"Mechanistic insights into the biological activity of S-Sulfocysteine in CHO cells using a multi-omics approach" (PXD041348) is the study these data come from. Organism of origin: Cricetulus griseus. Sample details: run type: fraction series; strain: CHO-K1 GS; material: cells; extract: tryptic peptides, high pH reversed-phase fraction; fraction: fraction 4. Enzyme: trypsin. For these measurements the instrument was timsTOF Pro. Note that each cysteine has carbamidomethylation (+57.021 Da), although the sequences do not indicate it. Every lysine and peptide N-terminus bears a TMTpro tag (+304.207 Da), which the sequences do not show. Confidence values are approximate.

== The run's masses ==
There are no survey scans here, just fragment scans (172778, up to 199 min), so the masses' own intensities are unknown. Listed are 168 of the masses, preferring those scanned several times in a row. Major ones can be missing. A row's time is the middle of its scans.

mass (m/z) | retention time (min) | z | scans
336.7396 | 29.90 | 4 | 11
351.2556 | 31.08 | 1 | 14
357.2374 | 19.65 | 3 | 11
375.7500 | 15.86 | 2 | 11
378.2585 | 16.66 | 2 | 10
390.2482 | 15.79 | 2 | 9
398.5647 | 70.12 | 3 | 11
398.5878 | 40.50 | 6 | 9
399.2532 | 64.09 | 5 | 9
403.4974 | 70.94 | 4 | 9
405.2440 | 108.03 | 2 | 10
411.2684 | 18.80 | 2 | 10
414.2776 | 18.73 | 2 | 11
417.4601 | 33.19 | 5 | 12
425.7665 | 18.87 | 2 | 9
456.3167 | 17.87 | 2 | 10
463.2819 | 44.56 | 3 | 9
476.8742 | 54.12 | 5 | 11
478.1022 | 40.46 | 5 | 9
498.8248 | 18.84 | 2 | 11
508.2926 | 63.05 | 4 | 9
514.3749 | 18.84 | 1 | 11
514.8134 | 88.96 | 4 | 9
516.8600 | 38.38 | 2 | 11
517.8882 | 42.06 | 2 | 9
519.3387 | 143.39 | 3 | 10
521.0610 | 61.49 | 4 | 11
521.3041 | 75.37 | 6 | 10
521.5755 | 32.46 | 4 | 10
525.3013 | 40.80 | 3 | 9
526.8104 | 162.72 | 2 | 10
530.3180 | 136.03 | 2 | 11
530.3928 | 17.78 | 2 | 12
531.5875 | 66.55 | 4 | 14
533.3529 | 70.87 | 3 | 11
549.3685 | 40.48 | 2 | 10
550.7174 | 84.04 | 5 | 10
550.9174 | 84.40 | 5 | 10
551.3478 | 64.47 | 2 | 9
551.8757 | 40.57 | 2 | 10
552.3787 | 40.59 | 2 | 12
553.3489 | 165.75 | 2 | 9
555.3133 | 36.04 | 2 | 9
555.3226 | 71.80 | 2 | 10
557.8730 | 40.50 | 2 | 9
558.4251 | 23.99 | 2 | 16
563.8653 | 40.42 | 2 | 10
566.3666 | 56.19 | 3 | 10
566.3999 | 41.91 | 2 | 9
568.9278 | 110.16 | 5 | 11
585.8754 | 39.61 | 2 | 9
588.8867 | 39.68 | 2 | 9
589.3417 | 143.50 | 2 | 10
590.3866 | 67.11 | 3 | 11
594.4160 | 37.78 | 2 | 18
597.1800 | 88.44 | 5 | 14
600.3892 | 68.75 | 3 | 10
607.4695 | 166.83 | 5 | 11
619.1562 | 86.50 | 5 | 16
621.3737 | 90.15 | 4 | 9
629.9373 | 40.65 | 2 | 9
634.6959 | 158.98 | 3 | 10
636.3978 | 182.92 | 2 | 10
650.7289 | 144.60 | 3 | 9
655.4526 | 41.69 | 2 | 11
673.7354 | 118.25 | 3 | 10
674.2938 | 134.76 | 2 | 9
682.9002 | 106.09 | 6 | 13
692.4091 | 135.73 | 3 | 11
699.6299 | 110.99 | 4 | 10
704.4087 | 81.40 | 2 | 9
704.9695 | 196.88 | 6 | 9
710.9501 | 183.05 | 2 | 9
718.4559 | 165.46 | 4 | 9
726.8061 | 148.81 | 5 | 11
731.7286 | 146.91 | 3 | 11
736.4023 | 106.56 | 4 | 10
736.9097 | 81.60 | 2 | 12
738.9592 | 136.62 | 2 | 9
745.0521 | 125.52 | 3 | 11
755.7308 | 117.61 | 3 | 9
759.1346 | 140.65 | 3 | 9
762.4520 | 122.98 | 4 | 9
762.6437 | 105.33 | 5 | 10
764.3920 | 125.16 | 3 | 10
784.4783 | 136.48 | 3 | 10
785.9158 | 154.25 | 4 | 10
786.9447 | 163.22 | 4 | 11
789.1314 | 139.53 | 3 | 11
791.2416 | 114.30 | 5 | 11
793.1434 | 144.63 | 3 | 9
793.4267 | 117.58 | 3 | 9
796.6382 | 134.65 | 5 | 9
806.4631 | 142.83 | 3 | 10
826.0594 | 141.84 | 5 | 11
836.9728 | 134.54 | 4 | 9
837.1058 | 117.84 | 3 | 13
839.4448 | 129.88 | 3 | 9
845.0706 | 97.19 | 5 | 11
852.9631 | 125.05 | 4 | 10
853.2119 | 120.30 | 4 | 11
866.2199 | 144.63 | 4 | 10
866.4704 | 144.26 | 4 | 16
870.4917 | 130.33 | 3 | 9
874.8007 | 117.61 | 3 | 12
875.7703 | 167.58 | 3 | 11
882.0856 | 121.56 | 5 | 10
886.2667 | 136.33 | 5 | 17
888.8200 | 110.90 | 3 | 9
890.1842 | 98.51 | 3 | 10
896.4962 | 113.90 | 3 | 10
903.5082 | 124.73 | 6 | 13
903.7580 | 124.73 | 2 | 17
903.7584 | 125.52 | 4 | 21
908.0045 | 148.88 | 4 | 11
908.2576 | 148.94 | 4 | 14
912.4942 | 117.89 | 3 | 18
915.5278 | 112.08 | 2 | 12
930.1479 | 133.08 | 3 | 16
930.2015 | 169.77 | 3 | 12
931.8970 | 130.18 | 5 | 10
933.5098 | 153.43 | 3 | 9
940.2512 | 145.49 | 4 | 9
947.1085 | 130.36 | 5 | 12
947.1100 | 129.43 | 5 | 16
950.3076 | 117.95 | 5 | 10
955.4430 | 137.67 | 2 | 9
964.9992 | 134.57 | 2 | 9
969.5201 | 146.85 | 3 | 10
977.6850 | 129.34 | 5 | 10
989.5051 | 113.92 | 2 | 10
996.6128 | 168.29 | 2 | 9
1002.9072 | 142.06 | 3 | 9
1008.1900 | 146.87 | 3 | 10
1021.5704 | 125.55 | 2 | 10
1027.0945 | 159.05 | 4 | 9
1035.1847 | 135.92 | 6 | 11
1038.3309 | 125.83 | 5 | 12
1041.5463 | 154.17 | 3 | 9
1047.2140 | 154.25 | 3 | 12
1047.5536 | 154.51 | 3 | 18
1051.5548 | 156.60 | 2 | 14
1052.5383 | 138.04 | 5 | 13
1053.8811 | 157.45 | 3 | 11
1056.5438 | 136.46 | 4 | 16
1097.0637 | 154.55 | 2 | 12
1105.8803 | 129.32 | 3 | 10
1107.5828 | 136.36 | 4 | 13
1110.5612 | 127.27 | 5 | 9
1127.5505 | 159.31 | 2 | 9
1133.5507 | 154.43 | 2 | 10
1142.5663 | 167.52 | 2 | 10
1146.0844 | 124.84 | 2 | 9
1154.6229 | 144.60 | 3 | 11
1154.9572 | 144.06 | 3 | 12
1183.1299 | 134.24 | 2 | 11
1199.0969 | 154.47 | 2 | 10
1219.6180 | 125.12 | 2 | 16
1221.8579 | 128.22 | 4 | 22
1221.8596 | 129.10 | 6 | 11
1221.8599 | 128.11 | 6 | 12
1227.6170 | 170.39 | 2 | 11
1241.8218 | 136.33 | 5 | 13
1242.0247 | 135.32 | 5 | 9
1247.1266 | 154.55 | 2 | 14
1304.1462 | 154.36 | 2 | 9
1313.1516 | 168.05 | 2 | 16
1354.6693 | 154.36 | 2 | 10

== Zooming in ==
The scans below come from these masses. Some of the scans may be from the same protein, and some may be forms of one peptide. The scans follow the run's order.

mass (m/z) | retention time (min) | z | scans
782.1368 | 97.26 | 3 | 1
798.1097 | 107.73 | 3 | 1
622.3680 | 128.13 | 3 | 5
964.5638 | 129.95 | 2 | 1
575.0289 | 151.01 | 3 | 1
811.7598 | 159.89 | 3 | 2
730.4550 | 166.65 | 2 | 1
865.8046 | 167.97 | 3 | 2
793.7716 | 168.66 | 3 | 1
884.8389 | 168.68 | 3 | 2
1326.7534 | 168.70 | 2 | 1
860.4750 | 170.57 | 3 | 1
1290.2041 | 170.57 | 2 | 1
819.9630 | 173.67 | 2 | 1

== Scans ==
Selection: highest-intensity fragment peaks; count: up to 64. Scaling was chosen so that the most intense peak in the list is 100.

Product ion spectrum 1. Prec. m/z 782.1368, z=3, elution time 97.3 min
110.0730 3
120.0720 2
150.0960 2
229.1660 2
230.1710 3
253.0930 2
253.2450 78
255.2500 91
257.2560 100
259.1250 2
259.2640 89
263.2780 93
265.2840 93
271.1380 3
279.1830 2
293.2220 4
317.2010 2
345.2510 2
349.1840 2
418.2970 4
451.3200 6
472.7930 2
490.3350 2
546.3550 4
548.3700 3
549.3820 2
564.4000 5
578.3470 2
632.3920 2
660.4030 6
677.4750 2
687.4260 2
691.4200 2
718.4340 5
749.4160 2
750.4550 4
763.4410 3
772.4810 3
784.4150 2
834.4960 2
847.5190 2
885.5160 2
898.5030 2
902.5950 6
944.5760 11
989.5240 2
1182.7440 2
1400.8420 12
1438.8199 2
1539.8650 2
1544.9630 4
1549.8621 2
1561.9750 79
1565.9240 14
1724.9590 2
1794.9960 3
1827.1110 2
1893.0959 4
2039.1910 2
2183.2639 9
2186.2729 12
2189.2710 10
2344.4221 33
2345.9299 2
Fragment ions:
451.3200 → y1
750.4550 → y4
847.5190 → y5
944.5760 → y6
472.7930 → y6^2+
1827.1110 → y11
718.4340 → b4
1400.8420 → b7
1794.9960 → b11
490.3350 → a2
Likeliest peptide: NVLSYSKPPEAVK (confidence 0.90)
Protein: D-2-hydroxyglutarate dehydrogenase, mitochondrial (D2hgdh, G3H4W2)

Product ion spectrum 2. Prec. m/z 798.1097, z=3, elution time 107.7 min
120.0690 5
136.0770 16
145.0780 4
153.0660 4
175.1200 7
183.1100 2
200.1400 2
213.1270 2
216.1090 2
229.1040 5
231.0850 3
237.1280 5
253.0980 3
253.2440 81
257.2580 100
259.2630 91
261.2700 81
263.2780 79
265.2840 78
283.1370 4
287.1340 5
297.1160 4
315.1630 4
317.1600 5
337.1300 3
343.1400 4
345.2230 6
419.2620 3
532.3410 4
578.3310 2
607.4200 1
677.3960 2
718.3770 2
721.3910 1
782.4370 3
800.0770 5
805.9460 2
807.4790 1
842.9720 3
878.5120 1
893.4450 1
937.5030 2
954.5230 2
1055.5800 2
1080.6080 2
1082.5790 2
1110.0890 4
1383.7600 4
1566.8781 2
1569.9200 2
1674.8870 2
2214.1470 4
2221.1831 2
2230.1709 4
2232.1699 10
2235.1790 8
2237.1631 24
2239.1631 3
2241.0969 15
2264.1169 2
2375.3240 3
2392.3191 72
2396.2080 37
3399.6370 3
Fragment ions:
175.1200 → y1
607.4200 → y2
954.5230 → y5
1055.5800 → y6
1383.7600 → y10
805.9460 → y12^2+
419.2620 → b1
532.3410 → b2
782.4370 → b4
1080.6080 → b7
937.5030 → y5-17
677.3960 → b3-18
2392.3191 → precursor
136.0770 → immonium Y
Likeliest peptide: NLYSLNAGSLTMSEKR (confidence 0.90)
Protein: UTP--glucose-1-phosphate uridylyltransferase (UGP2, O35156)

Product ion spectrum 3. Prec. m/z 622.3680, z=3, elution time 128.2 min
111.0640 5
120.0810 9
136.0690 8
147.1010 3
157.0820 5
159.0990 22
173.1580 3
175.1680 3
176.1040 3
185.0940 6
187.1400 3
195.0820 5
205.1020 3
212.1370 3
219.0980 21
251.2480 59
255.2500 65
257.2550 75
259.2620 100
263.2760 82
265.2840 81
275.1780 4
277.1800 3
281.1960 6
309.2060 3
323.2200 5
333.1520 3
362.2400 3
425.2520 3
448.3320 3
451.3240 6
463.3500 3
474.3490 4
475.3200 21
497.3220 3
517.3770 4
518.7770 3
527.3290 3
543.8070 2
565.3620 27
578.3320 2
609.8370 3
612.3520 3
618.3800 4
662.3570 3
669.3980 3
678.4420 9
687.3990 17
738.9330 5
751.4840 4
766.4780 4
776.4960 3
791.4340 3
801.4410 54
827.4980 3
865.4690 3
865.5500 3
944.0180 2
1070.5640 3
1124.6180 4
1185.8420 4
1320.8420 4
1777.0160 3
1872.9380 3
Fragment ions:
451.3240 → y1
565.3620 → y2
678.4420 → y3
475.3200 → b2
687.3990 → b4
801.4410 → b5
Likeliest peptide: GLPDNISSVLNK (confidence 0.99)
Protein: UTP--glucose-1-phosphate uridylyltransferase (UGP2, O35156)

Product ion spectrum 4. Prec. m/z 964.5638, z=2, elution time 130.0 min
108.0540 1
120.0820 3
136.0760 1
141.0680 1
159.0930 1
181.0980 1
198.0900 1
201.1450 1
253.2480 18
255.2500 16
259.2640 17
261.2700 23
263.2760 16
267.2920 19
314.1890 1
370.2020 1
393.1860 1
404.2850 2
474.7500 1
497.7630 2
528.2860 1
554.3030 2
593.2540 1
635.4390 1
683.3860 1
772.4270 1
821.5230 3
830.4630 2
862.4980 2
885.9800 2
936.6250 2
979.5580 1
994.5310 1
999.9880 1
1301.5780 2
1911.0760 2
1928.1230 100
Fragment ions:
635.4390 → y3
821.5230 → y4
404.2850 → b1
994.5310 → b6
1928.1230 → precursor
136.0760 → immonium Y
159.0930 → immonium W
Likeliest peptide: VNYQANIWALK (confidence 0.75)
Protein: S-methyl-5'-thioadenosine phosphorylase (Mtap, A0A8C2MQT0), if the peptide is right

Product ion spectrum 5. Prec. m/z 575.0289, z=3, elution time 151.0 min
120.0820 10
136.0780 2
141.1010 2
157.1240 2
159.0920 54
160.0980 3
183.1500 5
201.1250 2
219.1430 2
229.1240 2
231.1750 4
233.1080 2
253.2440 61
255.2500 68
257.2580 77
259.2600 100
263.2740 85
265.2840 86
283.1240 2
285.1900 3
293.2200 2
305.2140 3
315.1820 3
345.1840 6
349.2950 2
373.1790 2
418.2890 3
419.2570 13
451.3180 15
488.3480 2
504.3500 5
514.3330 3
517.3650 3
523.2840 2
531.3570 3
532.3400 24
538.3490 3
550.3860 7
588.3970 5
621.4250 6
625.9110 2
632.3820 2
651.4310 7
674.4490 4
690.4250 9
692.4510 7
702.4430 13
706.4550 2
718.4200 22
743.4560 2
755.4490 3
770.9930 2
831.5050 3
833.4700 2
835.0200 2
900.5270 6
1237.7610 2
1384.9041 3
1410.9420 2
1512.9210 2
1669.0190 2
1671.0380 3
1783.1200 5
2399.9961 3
Fragment ions:
451.3180 → y1
550.3860 → y2
621.4250 → y3
419.2570 → b1
532.3400 → b2
718.4200 → b3
831.5050 → b4
674.4490 → y4-18
514.3330 → b2-18
900.5270 → b5-18
504.3500 → a2
690.4250 → a3
159.0920 → immonium W
305.2140 → intact tag
Likeliest peptide: NLWISLAAVK (confidence 0.99)
Protein: UTP--glucose-1-phosphate uridylyltransferase (UGP2, O35156)

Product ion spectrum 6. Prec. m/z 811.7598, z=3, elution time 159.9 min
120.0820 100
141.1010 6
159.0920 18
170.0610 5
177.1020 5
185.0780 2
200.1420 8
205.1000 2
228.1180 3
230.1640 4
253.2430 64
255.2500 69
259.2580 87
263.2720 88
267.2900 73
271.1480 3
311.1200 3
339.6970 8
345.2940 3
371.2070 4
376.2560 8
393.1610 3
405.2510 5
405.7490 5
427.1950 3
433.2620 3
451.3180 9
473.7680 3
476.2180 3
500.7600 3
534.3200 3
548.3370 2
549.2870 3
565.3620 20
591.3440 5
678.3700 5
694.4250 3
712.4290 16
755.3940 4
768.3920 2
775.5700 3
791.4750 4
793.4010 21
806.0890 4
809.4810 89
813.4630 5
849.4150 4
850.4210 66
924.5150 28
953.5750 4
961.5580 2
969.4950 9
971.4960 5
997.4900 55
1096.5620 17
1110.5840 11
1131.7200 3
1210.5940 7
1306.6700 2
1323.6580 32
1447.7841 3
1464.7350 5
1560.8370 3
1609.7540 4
Fragment ions:
451.3180 → y1
565.3620 → y2
712.4290 → y3
809.4810 → y4
405.2510 → y4^2+
924.5150 → y5
1110.5840 → y6
376.2560 → b1
534.3200 → b3
591.3440 → b4
678.3700 → b5
793.4010 → b6
850.4210 → b7
997.4900 → b8
1096.5620 → b9
1210.5940 → b10
548.3370 → y2-17
791.4750 → y4-18
1306.6700 → b11-17
969.4950 → a8
806.0890 → precursor-17^3+
120.0820 → immonium F
159.0920 → immonium W
Likeliest peptide: ATGGSDGFVNIWDPFNK (confidence 0.99)
Protein: Mitotic checkpoint protein BUB3 (Bub3, A0A9J7JEA0)

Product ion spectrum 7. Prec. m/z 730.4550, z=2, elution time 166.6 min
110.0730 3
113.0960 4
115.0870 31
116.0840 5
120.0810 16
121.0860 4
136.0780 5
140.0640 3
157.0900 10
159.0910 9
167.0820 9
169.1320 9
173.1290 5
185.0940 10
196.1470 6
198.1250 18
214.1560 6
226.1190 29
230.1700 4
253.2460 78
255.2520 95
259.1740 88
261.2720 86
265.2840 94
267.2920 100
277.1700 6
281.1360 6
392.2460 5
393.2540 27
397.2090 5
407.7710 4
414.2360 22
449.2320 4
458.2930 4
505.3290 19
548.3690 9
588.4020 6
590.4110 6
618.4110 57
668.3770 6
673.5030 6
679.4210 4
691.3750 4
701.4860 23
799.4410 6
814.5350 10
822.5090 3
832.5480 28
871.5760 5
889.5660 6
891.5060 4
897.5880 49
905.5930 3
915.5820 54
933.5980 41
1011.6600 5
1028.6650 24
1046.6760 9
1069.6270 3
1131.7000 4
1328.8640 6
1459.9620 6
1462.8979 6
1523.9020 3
Fragment ions:
414.2360 → y4
392.2460 → b1
505.3290 → b2
618.4110 → b3
832.5480 → b5
933.5980 → b6
1046.6760 → b7
397.2090 → y4-17
814.5350 → b5-18
915.5820 → b6-18
1028.6650 → b7-18
590.4110 → a3
905.5930 → a6
Likeliest peptide: SLLLTTIPQIG (confidence 0.99)
Protein: S-methyl-5'-thioadenosine phosphorylase (Mtap, A0A8C2MQT0)

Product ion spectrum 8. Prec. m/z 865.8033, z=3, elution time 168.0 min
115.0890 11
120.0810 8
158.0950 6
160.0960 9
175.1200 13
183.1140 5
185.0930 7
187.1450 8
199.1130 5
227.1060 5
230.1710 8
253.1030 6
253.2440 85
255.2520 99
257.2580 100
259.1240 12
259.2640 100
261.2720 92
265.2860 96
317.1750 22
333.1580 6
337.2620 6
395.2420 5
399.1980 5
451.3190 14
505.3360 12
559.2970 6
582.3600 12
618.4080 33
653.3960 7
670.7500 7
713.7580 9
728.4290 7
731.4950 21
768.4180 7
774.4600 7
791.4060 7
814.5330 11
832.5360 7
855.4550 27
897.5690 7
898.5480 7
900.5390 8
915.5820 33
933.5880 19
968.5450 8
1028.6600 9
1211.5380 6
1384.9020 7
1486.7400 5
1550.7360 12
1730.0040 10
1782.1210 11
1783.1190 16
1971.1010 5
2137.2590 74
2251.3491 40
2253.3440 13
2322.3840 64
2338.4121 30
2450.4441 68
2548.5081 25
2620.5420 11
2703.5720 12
Relative to scan 7, the neutral mass is about 1135.49 Da heavier. Recurring here: that scan's b2, b3, b5 and b6.
Fragment ions:
175.1200 → y1
791.4060 → y6
1211.5380 → y10
505.3360 → b2
618.4080 → b3
731.4950 → b4
832.5360 → b5
933.5880 → b6
158.0950 → y1-17
814.5330 → b5-18
915.5820 → b6-18
1028.6600 → b7-18
Likeliest peptide: SLLLTTIPQIGSM[+15.9949]EWSETLR (confidence 0.90)
Protein: S-methyl-5'-thioadenosine phosphorylase (Mtap, A0A8C2MQT0)
Apparently also in the isolation window: KQSKPVTTPEEIAQVATISANGDKDIGNIISDAMK/6 at m/z 866.00, with y1 451.3190, y2 582.3600, y3 653.3960, y4 768.4180, y5 855.4550, y6 968.5450, b4 1384.9020, b8 1783.1190, b12 2251.3491, b13 2322.3840, b14 2450.4441, b16 2620.5420

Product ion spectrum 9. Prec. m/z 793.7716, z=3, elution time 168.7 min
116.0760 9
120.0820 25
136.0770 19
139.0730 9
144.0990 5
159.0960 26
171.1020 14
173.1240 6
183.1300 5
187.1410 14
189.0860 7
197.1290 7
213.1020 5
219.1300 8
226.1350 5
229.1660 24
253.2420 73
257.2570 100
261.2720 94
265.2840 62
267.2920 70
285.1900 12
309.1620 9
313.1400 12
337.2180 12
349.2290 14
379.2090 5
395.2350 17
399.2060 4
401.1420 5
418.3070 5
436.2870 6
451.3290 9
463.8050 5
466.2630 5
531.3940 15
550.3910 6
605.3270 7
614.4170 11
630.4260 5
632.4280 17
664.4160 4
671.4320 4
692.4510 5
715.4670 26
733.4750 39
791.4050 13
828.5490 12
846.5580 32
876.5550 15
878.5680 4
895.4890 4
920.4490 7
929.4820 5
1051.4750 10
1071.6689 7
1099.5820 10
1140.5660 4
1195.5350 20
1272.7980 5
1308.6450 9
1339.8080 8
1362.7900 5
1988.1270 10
Fragment ions:
605.3270 → y5
791.4050 → y6
920.4490 → y7
1051.4750 → y8
1195.5350 → y10
632.4280 → b3
733.4750 → b4
846.5580 → b5
1071.6689 → b7
614.4170 → b3-18
715.4670 → b4-18
828.5490 → b5-18
Likeliest peptide: LLTTIPQIGSMEWSETLR (confidence 0.99)
Protein: S-methyl-5'-thioadenosine phosphorylase (Mtap, A0A8C2MQT0)

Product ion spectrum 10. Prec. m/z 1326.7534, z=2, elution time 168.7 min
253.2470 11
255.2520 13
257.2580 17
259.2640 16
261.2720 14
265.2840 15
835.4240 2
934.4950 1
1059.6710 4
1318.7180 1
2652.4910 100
Fragment ions:
1059.6710 → y7
835.4240 → b5
934.4950 → b6
2652.4910 → precursor
Likeliest peptide: TWGADVINMTTVPEVVLAK (confidence 0.60)
Protein: S-methyl-5'-thioadenosine phosphorylase (Mtap, A0A8C2MQT0), if the peptide is right

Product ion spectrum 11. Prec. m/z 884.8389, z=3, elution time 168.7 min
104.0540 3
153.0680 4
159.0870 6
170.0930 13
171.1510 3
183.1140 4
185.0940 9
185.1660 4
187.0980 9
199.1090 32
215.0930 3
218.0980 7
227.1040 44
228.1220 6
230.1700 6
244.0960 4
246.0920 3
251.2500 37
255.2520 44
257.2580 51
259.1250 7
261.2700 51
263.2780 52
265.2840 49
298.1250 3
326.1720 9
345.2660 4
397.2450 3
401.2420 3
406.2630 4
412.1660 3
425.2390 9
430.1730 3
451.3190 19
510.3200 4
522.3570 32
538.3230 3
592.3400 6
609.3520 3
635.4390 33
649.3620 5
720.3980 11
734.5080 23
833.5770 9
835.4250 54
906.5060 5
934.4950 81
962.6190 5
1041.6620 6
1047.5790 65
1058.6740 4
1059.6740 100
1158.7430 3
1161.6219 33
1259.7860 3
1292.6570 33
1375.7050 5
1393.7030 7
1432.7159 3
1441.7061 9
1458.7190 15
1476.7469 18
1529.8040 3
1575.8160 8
Fragment ions:
451.3190 → y1
522.3570 → y2
635.4390 → y3
734.5080 → y4
833.5770 → y5
962.6190 → y6
1059.6740 → y7
1158.7430 → y8
1259.7860 → y9
406.2630 → b1
592.3400 → b2
649.3620 → b3
720.3980 → b4
835.4250 → b5
934.4950 → b6
1047.5790 → b7
1161.6219 → b8
1292.6570 → b9
1393.7030 → b10
1041.6620 → y7-18
1375.7050 → b10-18
1476.7469 → b11-18
1575.8160 → b12-18
199.1090 → int PE-28
227.1040 → int PE
246.0920 → int NM
326.1720 → int VPE
425.2390 → int VPEV
430.1730 → int WGAD
538.3230 → int PEVVL
104.0540 → immonium M
Likeliest peptide: TWGADVINMTTVPEVVLAK (confidence 0.99)
Protein: S-methyl-5'-thioadenosine phosphorylase (Mtap, A0A8C2MQT0)

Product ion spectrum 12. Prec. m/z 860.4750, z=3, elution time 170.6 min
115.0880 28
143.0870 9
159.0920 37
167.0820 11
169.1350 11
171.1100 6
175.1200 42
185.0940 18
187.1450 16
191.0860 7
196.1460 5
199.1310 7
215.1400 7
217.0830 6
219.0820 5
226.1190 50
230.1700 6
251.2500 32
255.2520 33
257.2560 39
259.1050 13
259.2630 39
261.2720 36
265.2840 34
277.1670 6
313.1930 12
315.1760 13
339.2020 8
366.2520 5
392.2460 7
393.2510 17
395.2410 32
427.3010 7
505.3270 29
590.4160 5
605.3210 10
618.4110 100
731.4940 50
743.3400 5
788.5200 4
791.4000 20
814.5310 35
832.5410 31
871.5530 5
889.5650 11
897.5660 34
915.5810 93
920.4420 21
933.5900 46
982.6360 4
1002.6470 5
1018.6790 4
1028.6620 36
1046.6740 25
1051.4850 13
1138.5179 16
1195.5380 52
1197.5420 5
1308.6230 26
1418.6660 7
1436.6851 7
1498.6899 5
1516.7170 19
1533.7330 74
Against scan 8, this peptide measures about 15.98 Da lighter. Shared peaks include scan 8's b2, b3, b4, b5, b6, y1 and y6. Shifted by that mass: that scan's y10 to 1195.5380.
Fragment ions:
175.1200 → y1
605.3210 → y5
791.4000 → y6
920.4420 → y7
1051.4850 → y8
1138.5179 → y9
1195.5380 → y10
1308.6230 → y11
1436.6851 → y12
1533.7330 → y13
392.2460 → b1
505.3270 → b2
618.4110 → b3
731.4940 → b4
832.5410 → b5
933.5900 → b6
1046.6740 → b7
1418.6660 → y12-18
1516.7170 → y13-17
814.5310 → b5-18
915.5810 → b6-18
1028.6620 → b7-18
590.4160 → a3
1018.6790 → a7
187.1450 → int LT-28
215.1400 → int LT
217.0830 → int SE
226.1190 → int PQ
339.2020 → int IPQ
159.0920 → immonium W
Likeliest peptide: SLLLTTIPQIGSMEWSETLR (confidence 0.99)
Protein: S-methyl-5'-thioadenosine phosphorylase (Mtap, A0A8C2MQT0)

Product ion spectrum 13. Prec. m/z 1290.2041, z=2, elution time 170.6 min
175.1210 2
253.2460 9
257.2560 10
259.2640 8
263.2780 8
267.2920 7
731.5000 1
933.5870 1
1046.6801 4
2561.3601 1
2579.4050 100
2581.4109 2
The same neutral mass as scan 12, at another charge and at about the same time. The peaks in common include that scan's b4, b6, b7 and y1.
Fragment ions:
175.1210 → y1
731.5000 → b4
933.5870 → b6
1046.6801 → b7
2579.4050 → precursor
Likeliest peptide: SLLLTTIPQIGSMEWSETLR (confidence 0.60)
Protein: S-methyl-5'-thioadenosine phosphorylase (Mtap, A0A8C2MQT0), if the peptide is right

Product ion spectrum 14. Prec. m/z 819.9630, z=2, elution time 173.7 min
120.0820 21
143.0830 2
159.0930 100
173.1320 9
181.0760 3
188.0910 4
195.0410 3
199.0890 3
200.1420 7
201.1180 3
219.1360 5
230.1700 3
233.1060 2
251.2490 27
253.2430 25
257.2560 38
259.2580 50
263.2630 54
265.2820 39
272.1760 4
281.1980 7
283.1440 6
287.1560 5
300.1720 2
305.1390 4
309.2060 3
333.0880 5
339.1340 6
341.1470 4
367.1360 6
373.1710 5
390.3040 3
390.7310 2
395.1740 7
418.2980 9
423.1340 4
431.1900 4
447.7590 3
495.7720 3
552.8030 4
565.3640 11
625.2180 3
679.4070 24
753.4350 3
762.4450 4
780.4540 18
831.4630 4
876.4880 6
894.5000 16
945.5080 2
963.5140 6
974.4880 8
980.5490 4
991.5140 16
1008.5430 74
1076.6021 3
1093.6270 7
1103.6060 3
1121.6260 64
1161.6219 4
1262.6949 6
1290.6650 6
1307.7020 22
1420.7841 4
Fragment ions:
219.1360 → y2
418.2980 → b1
565.3640 → b2
679.4070 → b3
780.4540 → b4
894.5000 → b5
1008.5430 → b6
1121.6260 → b7
1307.7020 → b8
1420.7841 → b9
762.4450 → b4-18
876.4880 → b5-18
991.5140 → b6-17
1103.6060 → b7-18
1290.6650 → b8-17
390.3040 → a1
980.5490 → a6
1093.6270 → a7
272.1760 → int LW-28
300.1720 → int LW
120.0820 → immonium F
159.0930 → immonium W
Likeliest peptide: IFNTNNLWISL (confidence 0.99)
Protein: UTP--glucose-1-phosphate uridylyltransferase (UGP2, O35156)

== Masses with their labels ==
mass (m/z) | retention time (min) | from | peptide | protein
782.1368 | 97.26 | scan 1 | NVLSYSKPPEAVK | D2hgdh
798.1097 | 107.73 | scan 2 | NLYSLNAGSLTMSEKR | UGP2
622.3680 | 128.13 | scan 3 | GLPDNISSVLNK | UGP2
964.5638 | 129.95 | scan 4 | VNYQANIWALK (uncertain) | Mtap, if the peptide is right
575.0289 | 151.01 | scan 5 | NLWISLAAVK | UGP2
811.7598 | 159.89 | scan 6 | ATGGSDGFVNIWDPFNK | Bub3
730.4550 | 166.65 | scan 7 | SLLLTTIPQIG | Mtap
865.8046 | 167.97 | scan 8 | SLLLTTIPQIGSM[+15.9949]EWSETLR | Mtap
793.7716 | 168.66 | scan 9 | LLTTIPQIGSMEWSETLR | Mtap
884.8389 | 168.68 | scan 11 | TWGADVINMTTVPEVVLAK | Mtap
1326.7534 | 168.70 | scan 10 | TWGADVINMTTVPEVVLAK (uncertain) | Mtap, if the peptide is right
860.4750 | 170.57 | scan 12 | SLLLTTIPQIGSMEWSETLR | Mtap
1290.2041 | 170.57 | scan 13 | SLLLTTIPQIGSMEWSETLR (uncertain) | Mtap, if the peptide is right
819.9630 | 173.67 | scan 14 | IFNTNNLWISL | UGP2

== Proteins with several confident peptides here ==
- Scans 2, 3, 5 and 14: 4 peptides of UTP--glucose-1-phosphate uridylyltransferase (UGP2, O35156). These scans cover residues 96-107, 326-340 and 407-422 of its 508 residues.
- Scans 7, 8, 9, 11 and 12: 4 peptides of S-methyl-5'-thioadenosine phosphorylase (Mtap, A0A8C2MQT0). These scans cover residues 188-206 and 249-268 of its 283 residues. Scans 4, 10 and 13 may belong here too.